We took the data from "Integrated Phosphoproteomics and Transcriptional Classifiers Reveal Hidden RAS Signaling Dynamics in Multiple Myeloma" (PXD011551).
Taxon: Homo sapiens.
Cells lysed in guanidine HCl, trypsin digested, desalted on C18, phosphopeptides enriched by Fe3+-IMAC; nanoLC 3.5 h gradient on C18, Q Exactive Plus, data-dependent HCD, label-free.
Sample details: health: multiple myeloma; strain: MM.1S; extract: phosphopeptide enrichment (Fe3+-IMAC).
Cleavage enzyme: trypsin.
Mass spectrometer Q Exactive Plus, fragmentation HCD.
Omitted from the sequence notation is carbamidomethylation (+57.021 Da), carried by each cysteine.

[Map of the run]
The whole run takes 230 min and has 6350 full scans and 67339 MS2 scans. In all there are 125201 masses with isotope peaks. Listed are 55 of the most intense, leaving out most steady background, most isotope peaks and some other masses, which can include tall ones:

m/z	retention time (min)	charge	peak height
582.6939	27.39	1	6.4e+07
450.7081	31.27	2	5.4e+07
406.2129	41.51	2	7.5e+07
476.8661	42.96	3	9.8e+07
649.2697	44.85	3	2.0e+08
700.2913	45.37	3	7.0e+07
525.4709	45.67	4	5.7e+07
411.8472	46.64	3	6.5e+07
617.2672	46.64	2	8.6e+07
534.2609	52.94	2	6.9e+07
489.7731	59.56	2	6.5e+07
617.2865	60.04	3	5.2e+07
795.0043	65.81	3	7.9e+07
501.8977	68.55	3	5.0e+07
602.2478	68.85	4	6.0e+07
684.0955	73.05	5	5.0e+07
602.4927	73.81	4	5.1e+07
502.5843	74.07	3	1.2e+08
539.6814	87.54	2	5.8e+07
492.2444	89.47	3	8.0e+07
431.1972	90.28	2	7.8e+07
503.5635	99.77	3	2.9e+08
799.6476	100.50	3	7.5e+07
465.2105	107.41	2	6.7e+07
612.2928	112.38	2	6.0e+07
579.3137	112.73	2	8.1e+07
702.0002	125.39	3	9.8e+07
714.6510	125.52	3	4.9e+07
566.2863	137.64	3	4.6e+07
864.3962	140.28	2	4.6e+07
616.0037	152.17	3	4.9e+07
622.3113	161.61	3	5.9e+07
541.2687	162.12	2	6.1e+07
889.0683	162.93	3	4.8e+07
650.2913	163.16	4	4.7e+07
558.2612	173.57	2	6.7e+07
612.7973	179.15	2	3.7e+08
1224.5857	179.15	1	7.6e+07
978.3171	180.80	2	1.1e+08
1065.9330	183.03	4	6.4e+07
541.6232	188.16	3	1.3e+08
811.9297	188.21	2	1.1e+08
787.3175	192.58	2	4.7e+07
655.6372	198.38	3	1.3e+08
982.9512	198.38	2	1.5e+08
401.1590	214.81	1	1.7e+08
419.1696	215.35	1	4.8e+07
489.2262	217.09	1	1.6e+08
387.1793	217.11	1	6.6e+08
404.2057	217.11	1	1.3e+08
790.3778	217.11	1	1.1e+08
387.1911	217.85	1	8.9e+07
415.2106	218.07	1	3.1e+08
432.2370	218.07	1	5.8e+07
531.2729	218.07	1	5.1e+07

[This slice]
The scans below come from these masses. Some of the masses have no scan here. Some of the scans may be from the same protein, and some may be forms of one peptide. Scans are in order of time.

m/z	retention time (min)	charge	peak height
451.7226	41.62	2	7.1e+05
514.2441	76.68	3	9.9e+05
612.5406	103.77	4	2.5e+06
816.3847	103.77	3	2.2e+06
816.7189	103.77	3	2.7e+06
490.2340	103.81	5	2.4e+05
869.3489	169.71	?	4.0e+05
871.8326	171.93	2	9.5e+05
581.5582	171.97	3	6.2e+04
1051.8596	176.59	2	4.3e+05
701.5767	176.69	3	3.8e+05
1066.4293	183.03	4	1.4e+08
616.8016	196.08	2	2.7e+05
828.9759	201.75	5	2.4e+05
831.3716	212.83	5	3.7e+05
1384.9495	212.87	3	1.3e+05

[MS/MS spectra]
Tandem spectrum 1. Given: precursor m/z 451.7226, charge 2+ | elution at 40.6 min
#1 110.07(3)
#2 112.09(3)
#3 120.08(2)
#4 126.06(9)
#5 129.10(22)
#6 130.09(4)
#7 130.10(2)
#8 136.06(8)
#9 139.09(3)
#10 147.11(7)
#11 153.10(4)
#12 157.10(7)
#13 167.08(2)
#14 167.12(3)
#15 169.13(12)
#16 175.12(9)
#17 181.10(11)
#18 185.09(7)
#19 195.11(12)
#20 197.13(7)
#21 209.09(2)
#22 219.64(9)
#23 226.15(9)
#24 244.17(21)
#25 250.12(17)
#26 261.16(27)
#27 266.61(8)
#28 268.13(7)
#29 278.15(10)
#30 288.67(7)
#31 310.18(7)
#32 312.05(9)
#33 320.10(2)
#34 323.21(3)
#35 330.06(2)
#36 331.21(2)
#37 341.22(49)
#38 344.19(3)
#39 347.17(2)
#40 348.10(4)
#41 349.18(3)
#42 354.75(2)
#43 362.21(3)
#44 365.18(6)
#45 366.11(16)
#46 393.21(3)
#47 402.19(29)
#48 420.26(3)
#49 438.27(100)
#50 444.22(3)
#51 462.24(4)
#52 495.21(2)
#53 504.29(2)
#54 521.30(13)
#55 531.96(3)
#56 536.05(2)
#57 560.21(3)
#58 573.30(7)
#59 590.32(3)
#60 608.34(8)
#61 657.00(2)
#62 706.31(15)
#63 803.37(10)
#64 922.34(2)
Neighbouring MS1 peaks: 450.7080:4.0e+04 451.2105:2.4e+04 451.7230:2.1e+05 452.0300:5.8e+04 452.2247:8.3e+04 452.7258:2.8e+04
Fragment assignments:
  129.10 y1-H2O
  130.09 y1-NH3
  147.11 y1
  157.10 internal PS-CO
  167.08 internal PS-H2O
  167.12 internal PP-CO
  169.13 a2
  185.09 internal PS
  195.11 internal PP
  197.13 b2
  219.64 y4 2+
  226.15 y2-H2O
  244.17 y2
  261.16 y5-H3PO4 2+
  341.22 y3
  348.10 internal PST[Phospho]-H2O
  366.11 internal PST[Phospho]
  402.19 y7 2+
  420.26 y4-H2O
  438.27 y4
  521.30 y5-H3PO4
  560.21 internal PST[Phospho]PP
  608.34 y6-H3PO4
  706.31 y6
  803.37 y7
Hits:
1. VPST[Phospho]PPPK | 95%
2. VPS[Phospho]TPPPK | 5%
The doubt is over which residue is modified.
Protein: Splicing factor, arginine/serine-rich 19 (SCAF1, Q9H7N4)

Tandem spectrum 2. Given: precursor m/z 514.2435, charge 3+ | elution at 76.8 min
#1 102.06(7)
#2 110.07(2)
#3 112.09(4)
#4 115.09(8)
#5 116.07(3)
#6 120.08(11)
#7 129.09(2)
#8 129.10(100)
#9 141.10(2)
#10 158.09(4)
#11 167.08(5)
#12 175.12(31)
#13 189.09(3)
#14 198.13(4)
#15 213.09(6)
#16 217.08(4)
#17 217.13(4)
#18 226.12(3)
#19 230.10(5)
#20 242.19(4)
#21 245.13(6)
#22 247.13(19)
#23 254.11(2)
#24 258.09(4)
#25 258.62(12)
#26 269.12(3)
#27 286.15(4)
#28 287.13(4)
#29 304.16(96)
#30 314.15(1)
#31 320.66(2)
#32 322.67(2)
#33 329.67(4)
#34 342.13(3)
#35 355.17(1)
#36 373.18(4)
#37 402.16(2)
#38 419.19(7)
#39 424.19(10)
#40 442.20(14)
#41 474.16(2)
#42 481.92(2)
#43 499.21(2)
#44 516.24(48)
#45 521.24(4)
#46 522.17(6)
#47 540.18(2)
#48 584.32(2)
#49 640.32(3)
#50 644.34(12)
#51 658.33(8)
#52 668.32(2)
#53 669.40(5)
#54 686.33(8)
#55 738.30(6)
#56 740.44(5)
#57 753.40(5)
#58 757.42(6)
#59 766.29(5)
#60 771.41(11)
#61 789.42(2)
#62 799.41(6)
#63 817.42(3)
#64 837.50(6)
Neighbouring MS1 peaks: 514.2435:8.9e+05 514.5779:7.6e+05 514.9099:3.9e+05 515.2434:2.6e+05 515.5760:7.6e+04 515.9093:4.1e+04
Fragment assignments:
  102.06 a1
  112.09 R-NH3 immonium
  120.08 F immonium
  158.09 y1-NH3
  175.12 y1
  189.09 a2
  213.09 internal PD
  217.08 b2
  217.13 internal PF-CO
  242.19 internal LK
  245.13 internal PF
  258.62 y4 2+
  286.15 y2-H2O
  287.13 y2-NH3
  304.16 y2
  314.15 y5-NH3 2+
  322.67 y5 2+
  342.13 internal PDE
  355.17 b3-H2O
  373.18 b3
  402.16 y3-NH3
  419.19 y3
  442.20 b4-H3PO4
  499.21 y4-NH3
  516.24 y4
  522.17 b4-H2O
  540.18 b4
  644.34 y5
  686.33 b6-H3PO4
  757.42 y6
  766.29 b6-H2O
  799.41 b7-H3PO4
Hits:
1. ESRS[Phospho]PFLKPDER | 98%
Protein: Splicing factor, arginine/serine-rich 19 (SCAF1, Q9H7N4)

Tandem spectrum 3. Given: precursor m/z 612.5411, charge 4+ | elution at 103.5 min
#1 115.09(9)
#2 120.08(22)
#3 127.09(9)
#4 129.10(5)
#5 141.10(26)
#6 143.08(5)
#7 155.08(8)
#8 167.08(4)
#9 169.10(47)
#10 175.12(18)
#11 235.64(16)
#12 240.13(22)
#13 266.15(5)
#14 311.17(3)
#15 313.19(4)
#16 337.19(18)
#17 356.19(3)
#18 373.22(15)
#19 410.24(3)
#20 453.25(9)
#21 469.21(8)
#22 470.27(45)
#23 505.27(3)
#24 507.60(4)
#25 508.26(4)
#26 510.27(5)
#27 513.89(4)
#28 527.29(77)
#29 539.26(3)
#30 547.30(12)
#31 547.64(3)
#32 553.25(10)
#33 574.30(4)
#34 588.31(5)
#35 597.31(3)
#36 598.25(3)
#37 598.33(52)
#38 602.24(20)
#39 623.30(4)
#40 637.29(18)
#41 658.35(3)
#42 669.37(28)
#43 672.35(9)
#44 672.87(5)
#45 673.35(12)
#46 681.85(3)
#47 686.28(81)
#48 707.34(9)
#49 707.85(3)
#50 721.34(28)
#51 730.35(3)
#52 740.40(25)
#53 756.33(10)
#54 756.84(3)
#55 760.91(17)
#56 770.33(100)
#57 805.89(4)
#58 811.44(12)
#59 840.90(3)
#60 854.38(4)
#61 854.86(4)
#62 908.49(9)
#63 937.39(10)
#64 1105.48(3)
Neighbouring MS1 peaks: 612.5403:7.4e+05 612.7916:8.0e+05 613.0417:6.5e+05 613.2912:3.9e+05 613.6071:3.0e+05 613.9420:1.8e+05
Fragment assignments:
  115.09 internal AA-CO
  127.09 internal GP-CO
  141.10 internal PA-CO
  143.08 internal AA
  155.08 internal GP
  169.10 internal PA
  175.12 y1
  235.64 y4 2+
  240.13 internal APA
  266.15 internal PAP
  311.17 internal APAA
  337.19 internal PAPA
  356.19 y3-NH3
  373.22 y3
  453.25 y4-NH3
  469.21 b7-H3PO4 2+
  470.27 y4
  510.27 y5-NH3
  513.89 b13 3+
  527.29 y5
  553.25 b9-H3PO4 2+
  598.33 y6
  602.24 b9 2+
  637.29 b11-H3PO4 2+
  658.35 y15 2+
  669.37 y7
  673.35 b5-H3PO4
  686.28 b11 2+
  721.34 b13-H3PO4 2+
  740.40 y8
  770.33 b13 2+
  811.44 y9
  840.90 b16-H3PO4 2+
  854.38 b15 2+
  908.49 y10
  937.39 b7-H3PO4
  1105.48 b9-H3PO4
Hits:
1. YRQRS[Phospho]PS[Phospho]PAPAPAPAAAAGPPTR | 99%
Protein: Splicing factor, arginine/serine-rich 19 (SCAF1, Q9H7N4)

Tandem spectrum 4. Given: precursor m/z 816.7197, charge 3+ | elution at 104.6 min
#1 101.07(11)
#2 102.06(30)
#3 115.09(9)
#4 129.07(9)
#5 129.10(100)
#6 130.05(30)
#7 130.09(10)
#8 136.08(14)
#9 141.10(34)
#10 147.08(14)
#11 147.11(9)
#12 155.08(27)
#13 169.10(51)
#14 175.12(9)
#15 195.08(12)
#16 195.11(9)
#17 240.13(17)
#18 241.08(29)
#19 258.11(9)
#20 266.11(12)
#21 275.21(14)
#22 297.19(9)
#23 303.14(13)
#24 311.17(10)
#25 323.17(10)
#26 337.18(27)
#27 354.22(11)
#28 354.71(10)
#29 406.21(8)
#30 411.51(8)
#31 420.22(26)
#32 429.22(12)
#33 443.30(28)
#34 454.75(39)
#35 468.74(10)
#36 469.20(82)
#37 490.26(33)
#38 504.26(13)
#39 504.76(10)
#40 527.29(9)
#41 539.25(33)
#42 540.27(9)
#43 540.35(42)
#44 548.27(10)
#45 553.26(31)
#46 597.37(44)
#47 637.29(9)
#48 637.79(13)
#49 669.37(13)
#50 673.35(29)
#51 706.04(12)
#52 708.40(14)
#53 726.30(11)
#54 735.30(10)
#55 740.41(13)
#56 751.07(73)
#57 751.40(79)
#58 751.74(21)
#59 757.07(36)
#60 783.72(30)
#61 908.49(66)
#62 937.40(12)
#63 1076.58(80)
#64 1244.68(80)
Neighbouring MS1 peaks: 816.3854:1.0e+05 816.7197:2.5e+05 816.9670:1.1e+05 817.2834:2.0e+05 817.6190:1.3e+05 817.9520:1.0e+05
Fragment assignments:
  101.07 Q immonium
  136.08 Y immonium
  175.12 y1
  240.13 internal APA
  303.14 b2-NH3
  311.17 internal APAA
  323.17 internal AGPP
  337.18 b5-H3PO4 2+
  454.75 y10 2+
  469.20 b7-H3PO4 2+
  490.26 y11 2+
  527.29 y5
  553.26 b9-H3PO4 2+
  637.29 b11-H3PO4 2+
  637.79 b11-H3PO4 2+ isotope
  669.37 y7
  673.35 b5-H3PO4
  726.30 b12-NH3 2+
  740.41 y8
  783.72 parent-H3PO4 3+
  908.49 y10
  937.40 b7-H3PO4
  1076.58 y12
  1244.68 y14
Hits:
1. YRQRS[Phospho]PS[Phospho]PAPAPAPAAAAGPPTR at M+1 | 90%
Protein: Splicing factor, arginine/serine-rich 19 (SCAF1, Q9H7N4)

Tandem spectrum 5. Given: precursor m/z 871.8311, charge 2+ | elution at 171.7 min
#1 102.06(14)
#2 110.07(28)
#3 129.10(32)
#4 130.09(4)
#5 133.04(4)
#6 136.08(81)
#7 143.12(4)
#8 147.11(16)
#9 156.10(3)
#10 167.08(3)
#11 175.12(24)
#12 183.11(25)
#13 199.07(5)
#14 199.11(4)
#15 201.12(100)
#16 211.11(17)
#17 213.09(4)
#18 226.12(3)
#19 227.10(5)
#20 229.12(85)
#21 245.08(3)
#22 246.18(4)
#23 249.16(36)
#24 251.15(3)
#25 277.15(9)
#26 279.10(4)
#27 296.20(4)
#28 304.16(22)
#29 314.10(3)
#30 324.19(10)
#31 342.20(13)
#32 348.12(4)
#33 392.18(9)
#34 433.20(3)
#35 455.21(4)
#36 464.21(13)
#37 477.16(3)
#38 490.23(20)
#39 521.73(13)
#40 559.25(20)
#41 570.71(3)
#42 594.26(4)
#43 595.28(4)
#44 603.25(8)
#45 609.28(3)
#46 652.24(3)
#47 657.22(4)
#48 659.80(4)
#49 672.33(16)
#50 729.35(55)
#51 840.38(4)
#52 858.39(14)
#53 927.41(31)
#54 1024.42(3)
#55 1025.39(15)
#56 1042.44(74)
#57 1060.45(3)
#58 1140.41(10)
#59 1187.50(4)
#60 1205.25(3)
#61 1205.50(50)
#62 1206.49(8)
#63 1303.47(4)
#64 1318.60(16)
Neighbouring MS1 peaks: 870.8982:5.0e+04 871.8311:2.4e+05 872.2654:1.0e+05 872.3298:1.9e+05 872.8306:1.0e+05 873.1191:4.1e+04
Fragment assignments:
  102.06 a1
  136.08 Y immonium
  175.12 y1
  201.12 a2
  211.11 b2-H2O
  229.12 b2
  249.16 internal LY-CO
  277.15 internal LY
  279.10 internal YD
  304.16 y2
  324.19 b3-H2O
  342.20 b3
  392.18 internal LYD
  433.20 y3
  490.23 y4
  559.25 y5-H3PO4
  652.24 y11-H3PO4 2+
  672.33 y6-H3PO4
  729.35 y7-H3PO4
  858.39 y8-H3PO4
  1025.39 y9-H3PO4
  1140.41 y10-H3PO4
Hits:
1. EVLYDS[Phospho]EGLS[Phospho]GEER | 99%
Protein: Splicing factor, arginine/serine-rich 19 (SCAF1, Q9H7N4)

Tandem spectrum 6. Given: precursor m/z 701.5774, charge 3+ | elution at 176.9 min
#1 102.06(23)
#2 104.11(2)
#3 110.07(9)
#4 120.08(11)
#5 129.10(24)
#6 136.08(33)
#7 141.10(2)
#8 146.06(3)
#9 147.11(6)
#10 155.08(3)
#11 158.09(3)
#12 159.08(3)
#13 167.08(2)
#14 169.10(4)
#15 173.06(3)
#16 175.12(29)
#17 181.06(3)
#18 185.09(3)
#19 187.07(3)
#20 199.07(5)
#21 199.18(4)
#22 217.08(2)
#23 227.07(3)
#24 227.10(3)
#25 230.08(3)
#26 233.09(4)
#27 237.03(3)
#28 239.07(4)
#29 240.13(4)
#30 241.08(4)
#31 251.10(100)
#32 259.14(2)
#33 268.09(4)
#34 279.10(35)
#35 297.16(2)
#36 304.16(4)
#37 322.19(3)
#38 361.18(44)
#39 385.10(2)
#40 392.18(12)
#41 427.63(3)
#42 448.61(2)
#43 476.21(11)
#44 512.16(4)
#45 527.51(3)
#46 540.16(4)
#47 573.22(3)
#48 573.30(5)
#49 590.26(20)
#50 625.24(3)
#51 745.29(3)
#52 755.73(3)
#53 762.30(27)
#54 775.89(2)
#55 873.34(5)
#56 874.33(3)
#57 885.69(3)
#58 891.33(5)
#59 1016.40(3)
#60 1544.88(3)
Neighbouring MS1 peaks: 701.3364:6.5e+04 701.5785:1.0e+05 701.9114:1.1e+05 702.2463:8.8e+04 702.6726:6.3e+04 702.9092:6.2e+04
Fragment assignments:
  102.06 E immonium
  136.08 Y immonium
  158.09 y1-NH3
  159.08 internal EG-CO
  173.06 internal GD
  175.12 y1
  187.07 internal EG
  230.08 internal DN
  251.10 a2
  279.10 b2
  304.16 y2
  361.18 y3
  392.18 b3
  476.21 y4
  573.22 y5-NH3
  590.26 y5
  762.30 y7
  873.34 y8-H2O
Hits:
1. DYLLS[Phospho]ES[Phospho]EDEGDNDGER | 99%
Protein: U3 small nucleolar RNA-associated protein 14 homolog A (UTP14A, Q9BVJ6)

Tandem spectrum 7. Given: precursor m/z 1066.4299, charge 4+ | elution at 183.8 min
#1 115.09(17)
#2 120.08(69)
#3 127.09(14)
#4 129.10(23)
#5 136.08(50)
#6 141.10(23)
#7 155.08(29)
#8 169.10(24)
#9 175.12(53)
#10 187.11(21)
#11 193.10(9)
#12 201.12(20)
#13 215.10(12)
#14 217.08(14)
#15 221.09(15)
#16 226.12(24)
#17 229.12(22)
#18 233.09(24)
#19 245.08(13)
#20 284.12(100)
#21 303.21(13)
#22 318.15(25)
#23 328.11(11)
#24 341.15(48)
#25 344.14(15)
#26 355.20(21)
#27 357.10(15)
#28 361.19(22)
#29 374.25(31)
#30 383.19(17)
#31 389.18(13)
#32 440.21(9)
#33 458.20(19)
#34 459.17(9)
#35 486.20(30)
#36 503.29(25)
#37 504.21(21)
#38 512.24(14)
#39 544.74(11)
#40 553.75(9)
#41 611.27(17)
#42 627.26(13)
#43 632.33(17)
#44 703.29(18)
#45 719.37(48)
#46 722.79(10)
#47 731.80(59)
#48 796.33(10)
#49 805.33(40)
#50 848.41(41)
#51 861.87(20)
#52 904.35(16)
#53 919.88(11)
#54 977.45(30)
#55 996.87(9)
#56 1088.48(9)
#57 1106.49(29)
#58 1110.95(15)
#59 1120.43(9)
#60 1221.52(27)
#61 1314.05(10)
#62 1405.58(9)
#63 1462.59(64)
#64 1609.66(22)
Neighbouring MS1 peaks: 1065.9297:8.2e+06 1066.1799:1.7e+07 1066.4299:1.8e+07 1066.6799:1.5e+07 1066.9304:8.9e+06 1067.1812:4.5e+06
Fragment assignments: no assignments
Hits: unknown

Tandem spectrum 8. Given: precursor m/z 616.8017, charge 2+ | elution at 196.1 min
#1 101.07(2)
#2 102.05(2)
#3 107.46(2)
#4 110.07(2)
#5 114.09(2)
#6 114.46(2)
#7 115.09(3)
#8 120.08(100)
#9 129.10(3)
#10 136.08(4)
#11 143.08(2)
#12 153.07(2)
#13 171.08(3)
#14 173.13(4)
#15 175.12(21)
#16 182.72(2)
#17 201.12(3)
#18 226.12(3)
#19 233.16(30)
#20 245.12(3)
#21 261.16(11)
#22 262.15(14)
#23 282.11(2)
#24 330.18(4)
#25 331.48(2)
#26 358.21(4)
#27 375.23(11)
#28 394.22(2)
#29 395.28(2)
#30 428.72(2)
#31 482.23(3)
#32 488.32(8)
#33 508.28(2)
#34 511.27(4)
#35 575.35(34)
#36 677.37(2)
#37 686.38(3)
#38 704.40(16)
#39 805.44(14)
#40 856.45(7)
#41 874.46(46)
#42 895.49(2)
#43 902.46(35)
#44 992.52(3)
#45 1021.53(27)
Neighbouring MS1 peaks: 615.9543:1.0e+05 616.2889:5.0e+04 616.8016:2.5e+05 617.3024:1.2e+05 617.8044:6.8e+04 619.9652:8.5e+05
Fragment assignments:
  102.05 E immonium
  120.08 F immonium
  173.13 internal SL-CO
  175.12 y1
  201.12 internal SL
  233.16 a2
  245.12 y2-NH3
  261.16 b2
  262.15 y2
  330.18 b3-H3PO4
  358.21 y3-NH3
  375.23 y3
  394.22 y7-H2O 2+
  488.32 y4
  511.27 y9-H3PO4 2+
  575.35 y5
  686.38 y6-H2O
  704.40 y6
  805.44 y7
  874.46 y8-H3PO4
  1021.53 y9-H3PO4
Hits:
1. IFS[Phospho]TESLLSR | 98%
Protein: Lymphocyte transmembrane adapter 1 (LAX1, Q8IWV1)

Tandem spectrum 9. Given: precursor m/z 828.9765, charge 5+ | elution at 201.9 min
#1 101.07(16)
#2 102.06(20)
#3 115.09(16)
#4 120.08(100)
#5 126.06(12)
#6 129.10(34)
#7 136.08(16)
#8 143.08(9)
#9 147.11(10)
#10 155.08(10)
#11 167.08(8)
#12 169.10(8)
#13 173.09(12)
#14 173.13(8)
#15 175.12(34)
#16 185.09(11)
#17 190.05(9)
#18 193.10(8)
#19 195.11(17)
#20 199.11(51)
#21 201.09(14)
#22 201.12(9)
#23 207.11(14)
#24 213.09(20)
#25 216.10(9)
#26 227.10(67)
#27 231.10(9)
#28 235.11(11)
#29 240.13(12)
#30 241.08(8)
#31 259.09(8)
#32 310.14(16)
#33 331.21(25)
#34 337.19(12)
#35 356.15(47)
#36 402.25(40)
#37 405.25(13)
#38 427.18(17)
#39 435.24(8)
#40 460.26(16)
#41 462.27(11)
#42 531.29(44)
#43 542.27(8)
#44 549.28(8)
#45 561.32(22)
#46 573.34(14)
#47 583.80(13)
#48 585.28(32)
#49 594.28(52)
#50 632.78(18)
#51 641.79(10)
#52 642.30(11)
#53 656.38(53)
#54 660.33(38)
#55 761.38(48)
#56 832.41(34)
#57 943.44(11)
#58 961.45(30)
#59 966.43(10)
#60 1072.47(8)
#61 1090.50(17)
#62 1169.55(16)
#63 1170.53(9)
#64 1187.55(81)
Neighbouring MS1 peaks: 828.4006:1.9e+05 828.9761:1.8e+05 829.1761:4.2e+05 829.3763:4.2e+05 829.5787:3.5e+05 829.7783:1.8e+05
Fragment assignments:
  101.07 Q immonium
  102.06 E immonium
  115.09 a2
  120.08 F immonium
  143.08 b2
  155.08 internal AT-H2O
  169.10 internal AP
  173.09 internal AT
  173.13 internal TV-CO
  175.12 y1
  185.09 internal PD-CO
  195.11 internal PP
  199.11 internal PE-CO
  201.09 internal EA
  201.12 internal TV
  207.11 internal SF-CO
  213.09 internal PD
  216.10 internal SQ
  227.10 internal PE
  231.10 internal TE
  235.11 internal SF
  240.13 b3
  241.08 internal EE-H2O
  259.09 internal EE
  331.21 y3
  337.19 b4
  356.15 internal PEE
  402.25 y4
  427.18 internal PEEA
  460.26 internal PPPPA
  531.29 b6
  585.28 y11-H2O 2+
  594.28 y11 2+
  660.33 y6
  761.38 y7
  832.41 y8
  943.44 y9-H2O
  961.45 y9
  1090.50 y10
  1169.55 y11-H2O
  1170.53 y11-NH3
  1187.55 y11
Hits:
1. AAPPPPALT[Phospho]PDSQTVDSSCKT[Phospho]PEVSFLPEEATEEAGVR | 20%
2. AAPPPPALT[Phospho]PDSQTVDS[Phospho]SCKTPEVSFLPEEATEEAGVR | 10%
3. AAPPPPALT[Phospho]PDSQTVDSS[Phospho]CKTPEVSFLPEEATEEAGVR | 10%
4. AAPPPPALT[Phospho]PDSQTVDSSCKTPEVS[Phospho]FLPEEATEEAGVR | 10%
The doubt is over which residue is modified.
Protein: Splicing factor, arginine/serine-rich 19 (SCAF1, Q9H7N4), if the peptide is right

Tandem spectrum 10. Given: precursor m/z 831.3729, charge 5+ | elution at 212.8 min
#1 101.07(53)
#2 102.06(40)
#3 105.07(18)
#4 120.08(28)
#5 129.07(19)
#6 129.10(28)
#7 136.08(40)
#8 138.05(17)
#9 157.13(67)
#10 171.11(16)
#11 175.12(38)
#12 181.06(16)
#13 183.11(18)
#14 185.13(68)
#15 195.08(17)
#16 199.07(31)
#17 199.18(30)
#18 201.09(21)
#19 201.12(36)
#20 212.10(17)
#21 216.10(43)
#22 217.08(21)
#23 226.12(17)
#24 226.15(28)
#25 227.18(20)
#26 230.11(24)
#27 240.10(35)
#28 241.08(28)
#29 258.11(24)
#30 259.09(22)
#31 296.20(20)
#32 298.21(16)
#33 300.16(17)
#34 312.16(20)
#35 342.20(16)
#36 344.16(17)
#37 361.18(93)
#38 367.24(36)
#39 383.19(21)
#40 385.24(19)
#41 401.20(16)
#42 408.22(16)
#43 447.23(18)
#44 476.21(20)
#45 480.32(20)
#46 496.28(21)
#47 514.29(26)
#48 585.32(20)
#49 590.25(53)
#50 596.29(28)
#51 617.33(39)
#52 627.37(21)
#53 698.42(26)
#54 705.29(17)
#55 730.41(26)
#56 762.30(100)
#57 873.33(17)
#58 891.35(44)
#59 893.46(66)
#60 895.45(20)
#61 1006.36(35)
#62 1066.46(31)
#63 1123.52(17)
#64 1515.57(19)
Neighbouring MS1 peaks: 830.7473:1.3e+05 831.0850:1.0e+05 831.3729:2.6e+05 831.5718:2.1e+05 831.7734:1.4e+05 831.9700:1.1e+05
Fragment assignments:
  101.07 Q immonium
  102.06 E immonium
  136.08 Y immonium
  157.13 a2
  175.12 y1
  185.13 b2
  298.21 internal LLA
  300.16 internal LAD
  344.16 y3-NH3
  361.18 y3
  383.19 b4-H2O
  385.24 internal SLLA
  401.20 b4
  476.21 y4
  496.28 b5-H2O
  514.29 b5
  590.25 y5
  617.33 internal PKDYL
  627.37 b6
  698.42 b7
  705.29 y6
  730.41 internal PKDYLL
  762.30 y7
  873.33 y8-H2O
  891.35 y8
  1006.36 y9
Hits:
1. LAESLLALS[Phospho]QQEELADLPKDYLLS[Phospho]ESEDEGDNDGER at M+1 | 30%
2. LAESLLALSQQEELADLPKDYLLS[Phospho]ES[Phospho]EDEGDNDGER at M+1 | 15%
3. LAESLLALS[Phospho]QQEELADLPKDYLLSES[Phospho]EDEGDNDGER at M+1 | 15%
4. LAESLLALS[Phospho]QQEELADLPKDY[Phospho]LLSESEDEGDNDGER at M+1 | 15%
The doubt is over which residue is modified.
Protein: U3 small nucleolar RNA-associated protein 14 homolog A (UTP14A, Q9BVJ6), if the peptide is right

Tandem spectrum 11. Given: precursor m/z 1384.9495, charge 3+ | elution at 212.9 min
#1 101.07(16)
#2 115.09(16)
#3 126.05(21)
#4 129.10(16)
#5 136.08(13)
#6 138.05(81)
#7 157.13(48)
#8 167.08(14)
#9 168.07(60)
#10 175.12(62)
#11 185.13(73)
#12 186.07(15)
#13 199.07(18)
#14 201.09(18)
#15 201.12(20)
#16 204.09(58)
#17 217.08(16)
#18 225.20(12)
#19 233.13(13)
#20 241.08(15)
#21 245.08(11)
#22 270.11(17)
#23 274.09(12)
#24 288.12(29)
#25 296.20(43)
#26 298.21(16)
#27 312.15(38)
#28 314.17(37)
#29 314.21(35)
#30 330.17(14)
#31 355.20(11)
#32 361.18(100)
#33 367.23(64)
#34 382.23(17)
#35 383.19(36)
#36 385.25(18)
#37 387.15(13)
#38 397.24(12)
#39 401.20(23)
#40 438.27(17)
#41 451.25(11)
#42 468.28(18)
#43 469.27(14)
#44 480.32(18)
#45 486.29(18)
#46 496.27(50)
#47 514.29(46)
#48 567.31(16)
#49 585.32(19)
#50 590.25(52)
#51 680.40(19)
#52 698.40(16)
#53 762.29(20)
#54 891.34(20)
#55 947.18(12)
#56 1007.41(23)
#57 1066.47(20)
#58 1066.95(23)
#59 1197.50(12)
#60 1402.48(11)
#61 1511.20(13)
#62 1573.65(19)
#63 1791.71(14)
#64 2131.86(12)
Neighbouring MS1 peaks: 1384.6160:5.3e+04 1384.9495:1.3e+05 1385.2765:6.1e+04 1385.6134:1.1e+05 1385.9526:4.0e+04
Fragment assignments:
  101.07 Q immonium
  136.08 Y immonium
  157.13 a2
  175.12 y1
  185.13 b2
  270.11 internal AES-H2O
  288.12 internal AES
  296.20 internal SLL-H2O
  298.21 internal LLA
  312.15 internal ESL-H2O
  314.17 b3
  314.21 internal SLL
  330.17 internal ESL
  361.18 y3
  383.19 b4-H2O
  385.25 internal SLLA
  387.15 internal QEE
  401.20 b4
  486.29 a5
  496.27 b5-H2O
  514.29 b5
  590.25 y5
  680.40 b7-H2O
  698.40 b7
  762.29 y7
  891.34 y8
Hits:
1. LAESLLALSQQEELADLPKDYLLS[Phospho]ES[Phospho]EDEGDNDGER at M+1 | 60%
2. LAESLLALS[Phospho]QQEELADLPKDYLLS[Phospho]ESEDEGDNDGER at M+1 | 10%
3. LAESLLALS[Phospho]QQEELADLPKDYLLSES[Phospho]EDEGDNDGER at M+1 | 5%
4. LAESLLALSQQEELADLPKDY[Phospho]LLS[Phospho]ESEDEGDNDGER at M+1 | 5%
The doubt is over which residue is modified.
Protein: U3 small nucleolar RNA-associated protein 14 homolog A (UTP14A, Q9BVJ6), if the peptide is right

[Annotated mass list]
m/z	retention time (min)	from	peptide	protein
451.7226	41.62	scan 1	VPST[Phospho]PPPK (site uncertain)	SCAF1
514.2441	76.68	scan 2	ESRS[Phospho]PFLKPDER	SCAF1
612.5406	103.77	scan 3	YRQRS[Phospho]PS[Phospho]PAPAPAPAAAAGPPTR	SCAF1
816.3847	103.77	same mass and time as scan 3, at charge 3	YRQRS[Phospho]PS[Phospho]PAPAPAPAAAAGPPTR	SCAF1
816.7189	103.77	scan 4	YRQRS[Phospho]PS[Phospho]PAPAPAPAAAAGPPTR at M+1	SCAF1
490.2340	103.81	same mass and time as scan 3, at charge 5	YRQRS[Phospho]PS[Phospho]PAPAPAPAAAAGPPTR	SCAF1
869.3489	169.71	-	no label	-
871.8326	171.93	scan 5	EVLYDS[Phospho]EGLS[Phospho]GEER	SCAF1
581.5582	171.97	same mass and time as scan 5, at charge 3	EVLYDS[Phospho]EGLS[Phospho]GEER	SCAF1
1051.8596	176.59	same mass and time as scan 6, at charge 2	DYLLS[Phospho]ES[Phospho]EDEGDNDGER	UTP14A
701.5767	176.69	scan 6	DYLLS[Phospho]ES[Phospho]EDEGDNDGER	UTP14A
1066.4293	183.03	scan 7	no label	-
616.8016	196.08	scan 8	IFS[Phospho]TESLLSR	LAX1
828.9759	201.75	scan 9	AAPPPPALT[Phospho]PDSQTVDSSCKT[Phospho]PEVSFLPEEATEEAGVR (only a guess)	SCAF1, if the peptide is right
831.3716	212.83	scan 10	LAESLLALS[Phospho]QQEELADLPKDYLLS[Phospho]ESEDEGDNDGER at M+1 (only a guess)	UTP14A, if the peptide is right
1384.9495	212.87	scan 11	LAESLLALSQQEELADLPKDYLLS[Phospho]ES[Phospho]EDEGDNDGER at M+1 (uncertain)	UTP14A, if the peptide is right

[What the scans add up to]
- Scans 1, 2, 3, 4 and 5: 4 peptides of Splicing factor, arginine/serine-rich 19 (SCAF1, Q9H7N4). These scans cover residues 494-516, 729-742, 871-882 and 973-980 of its 1312 residues. Scan 9 may belong here too.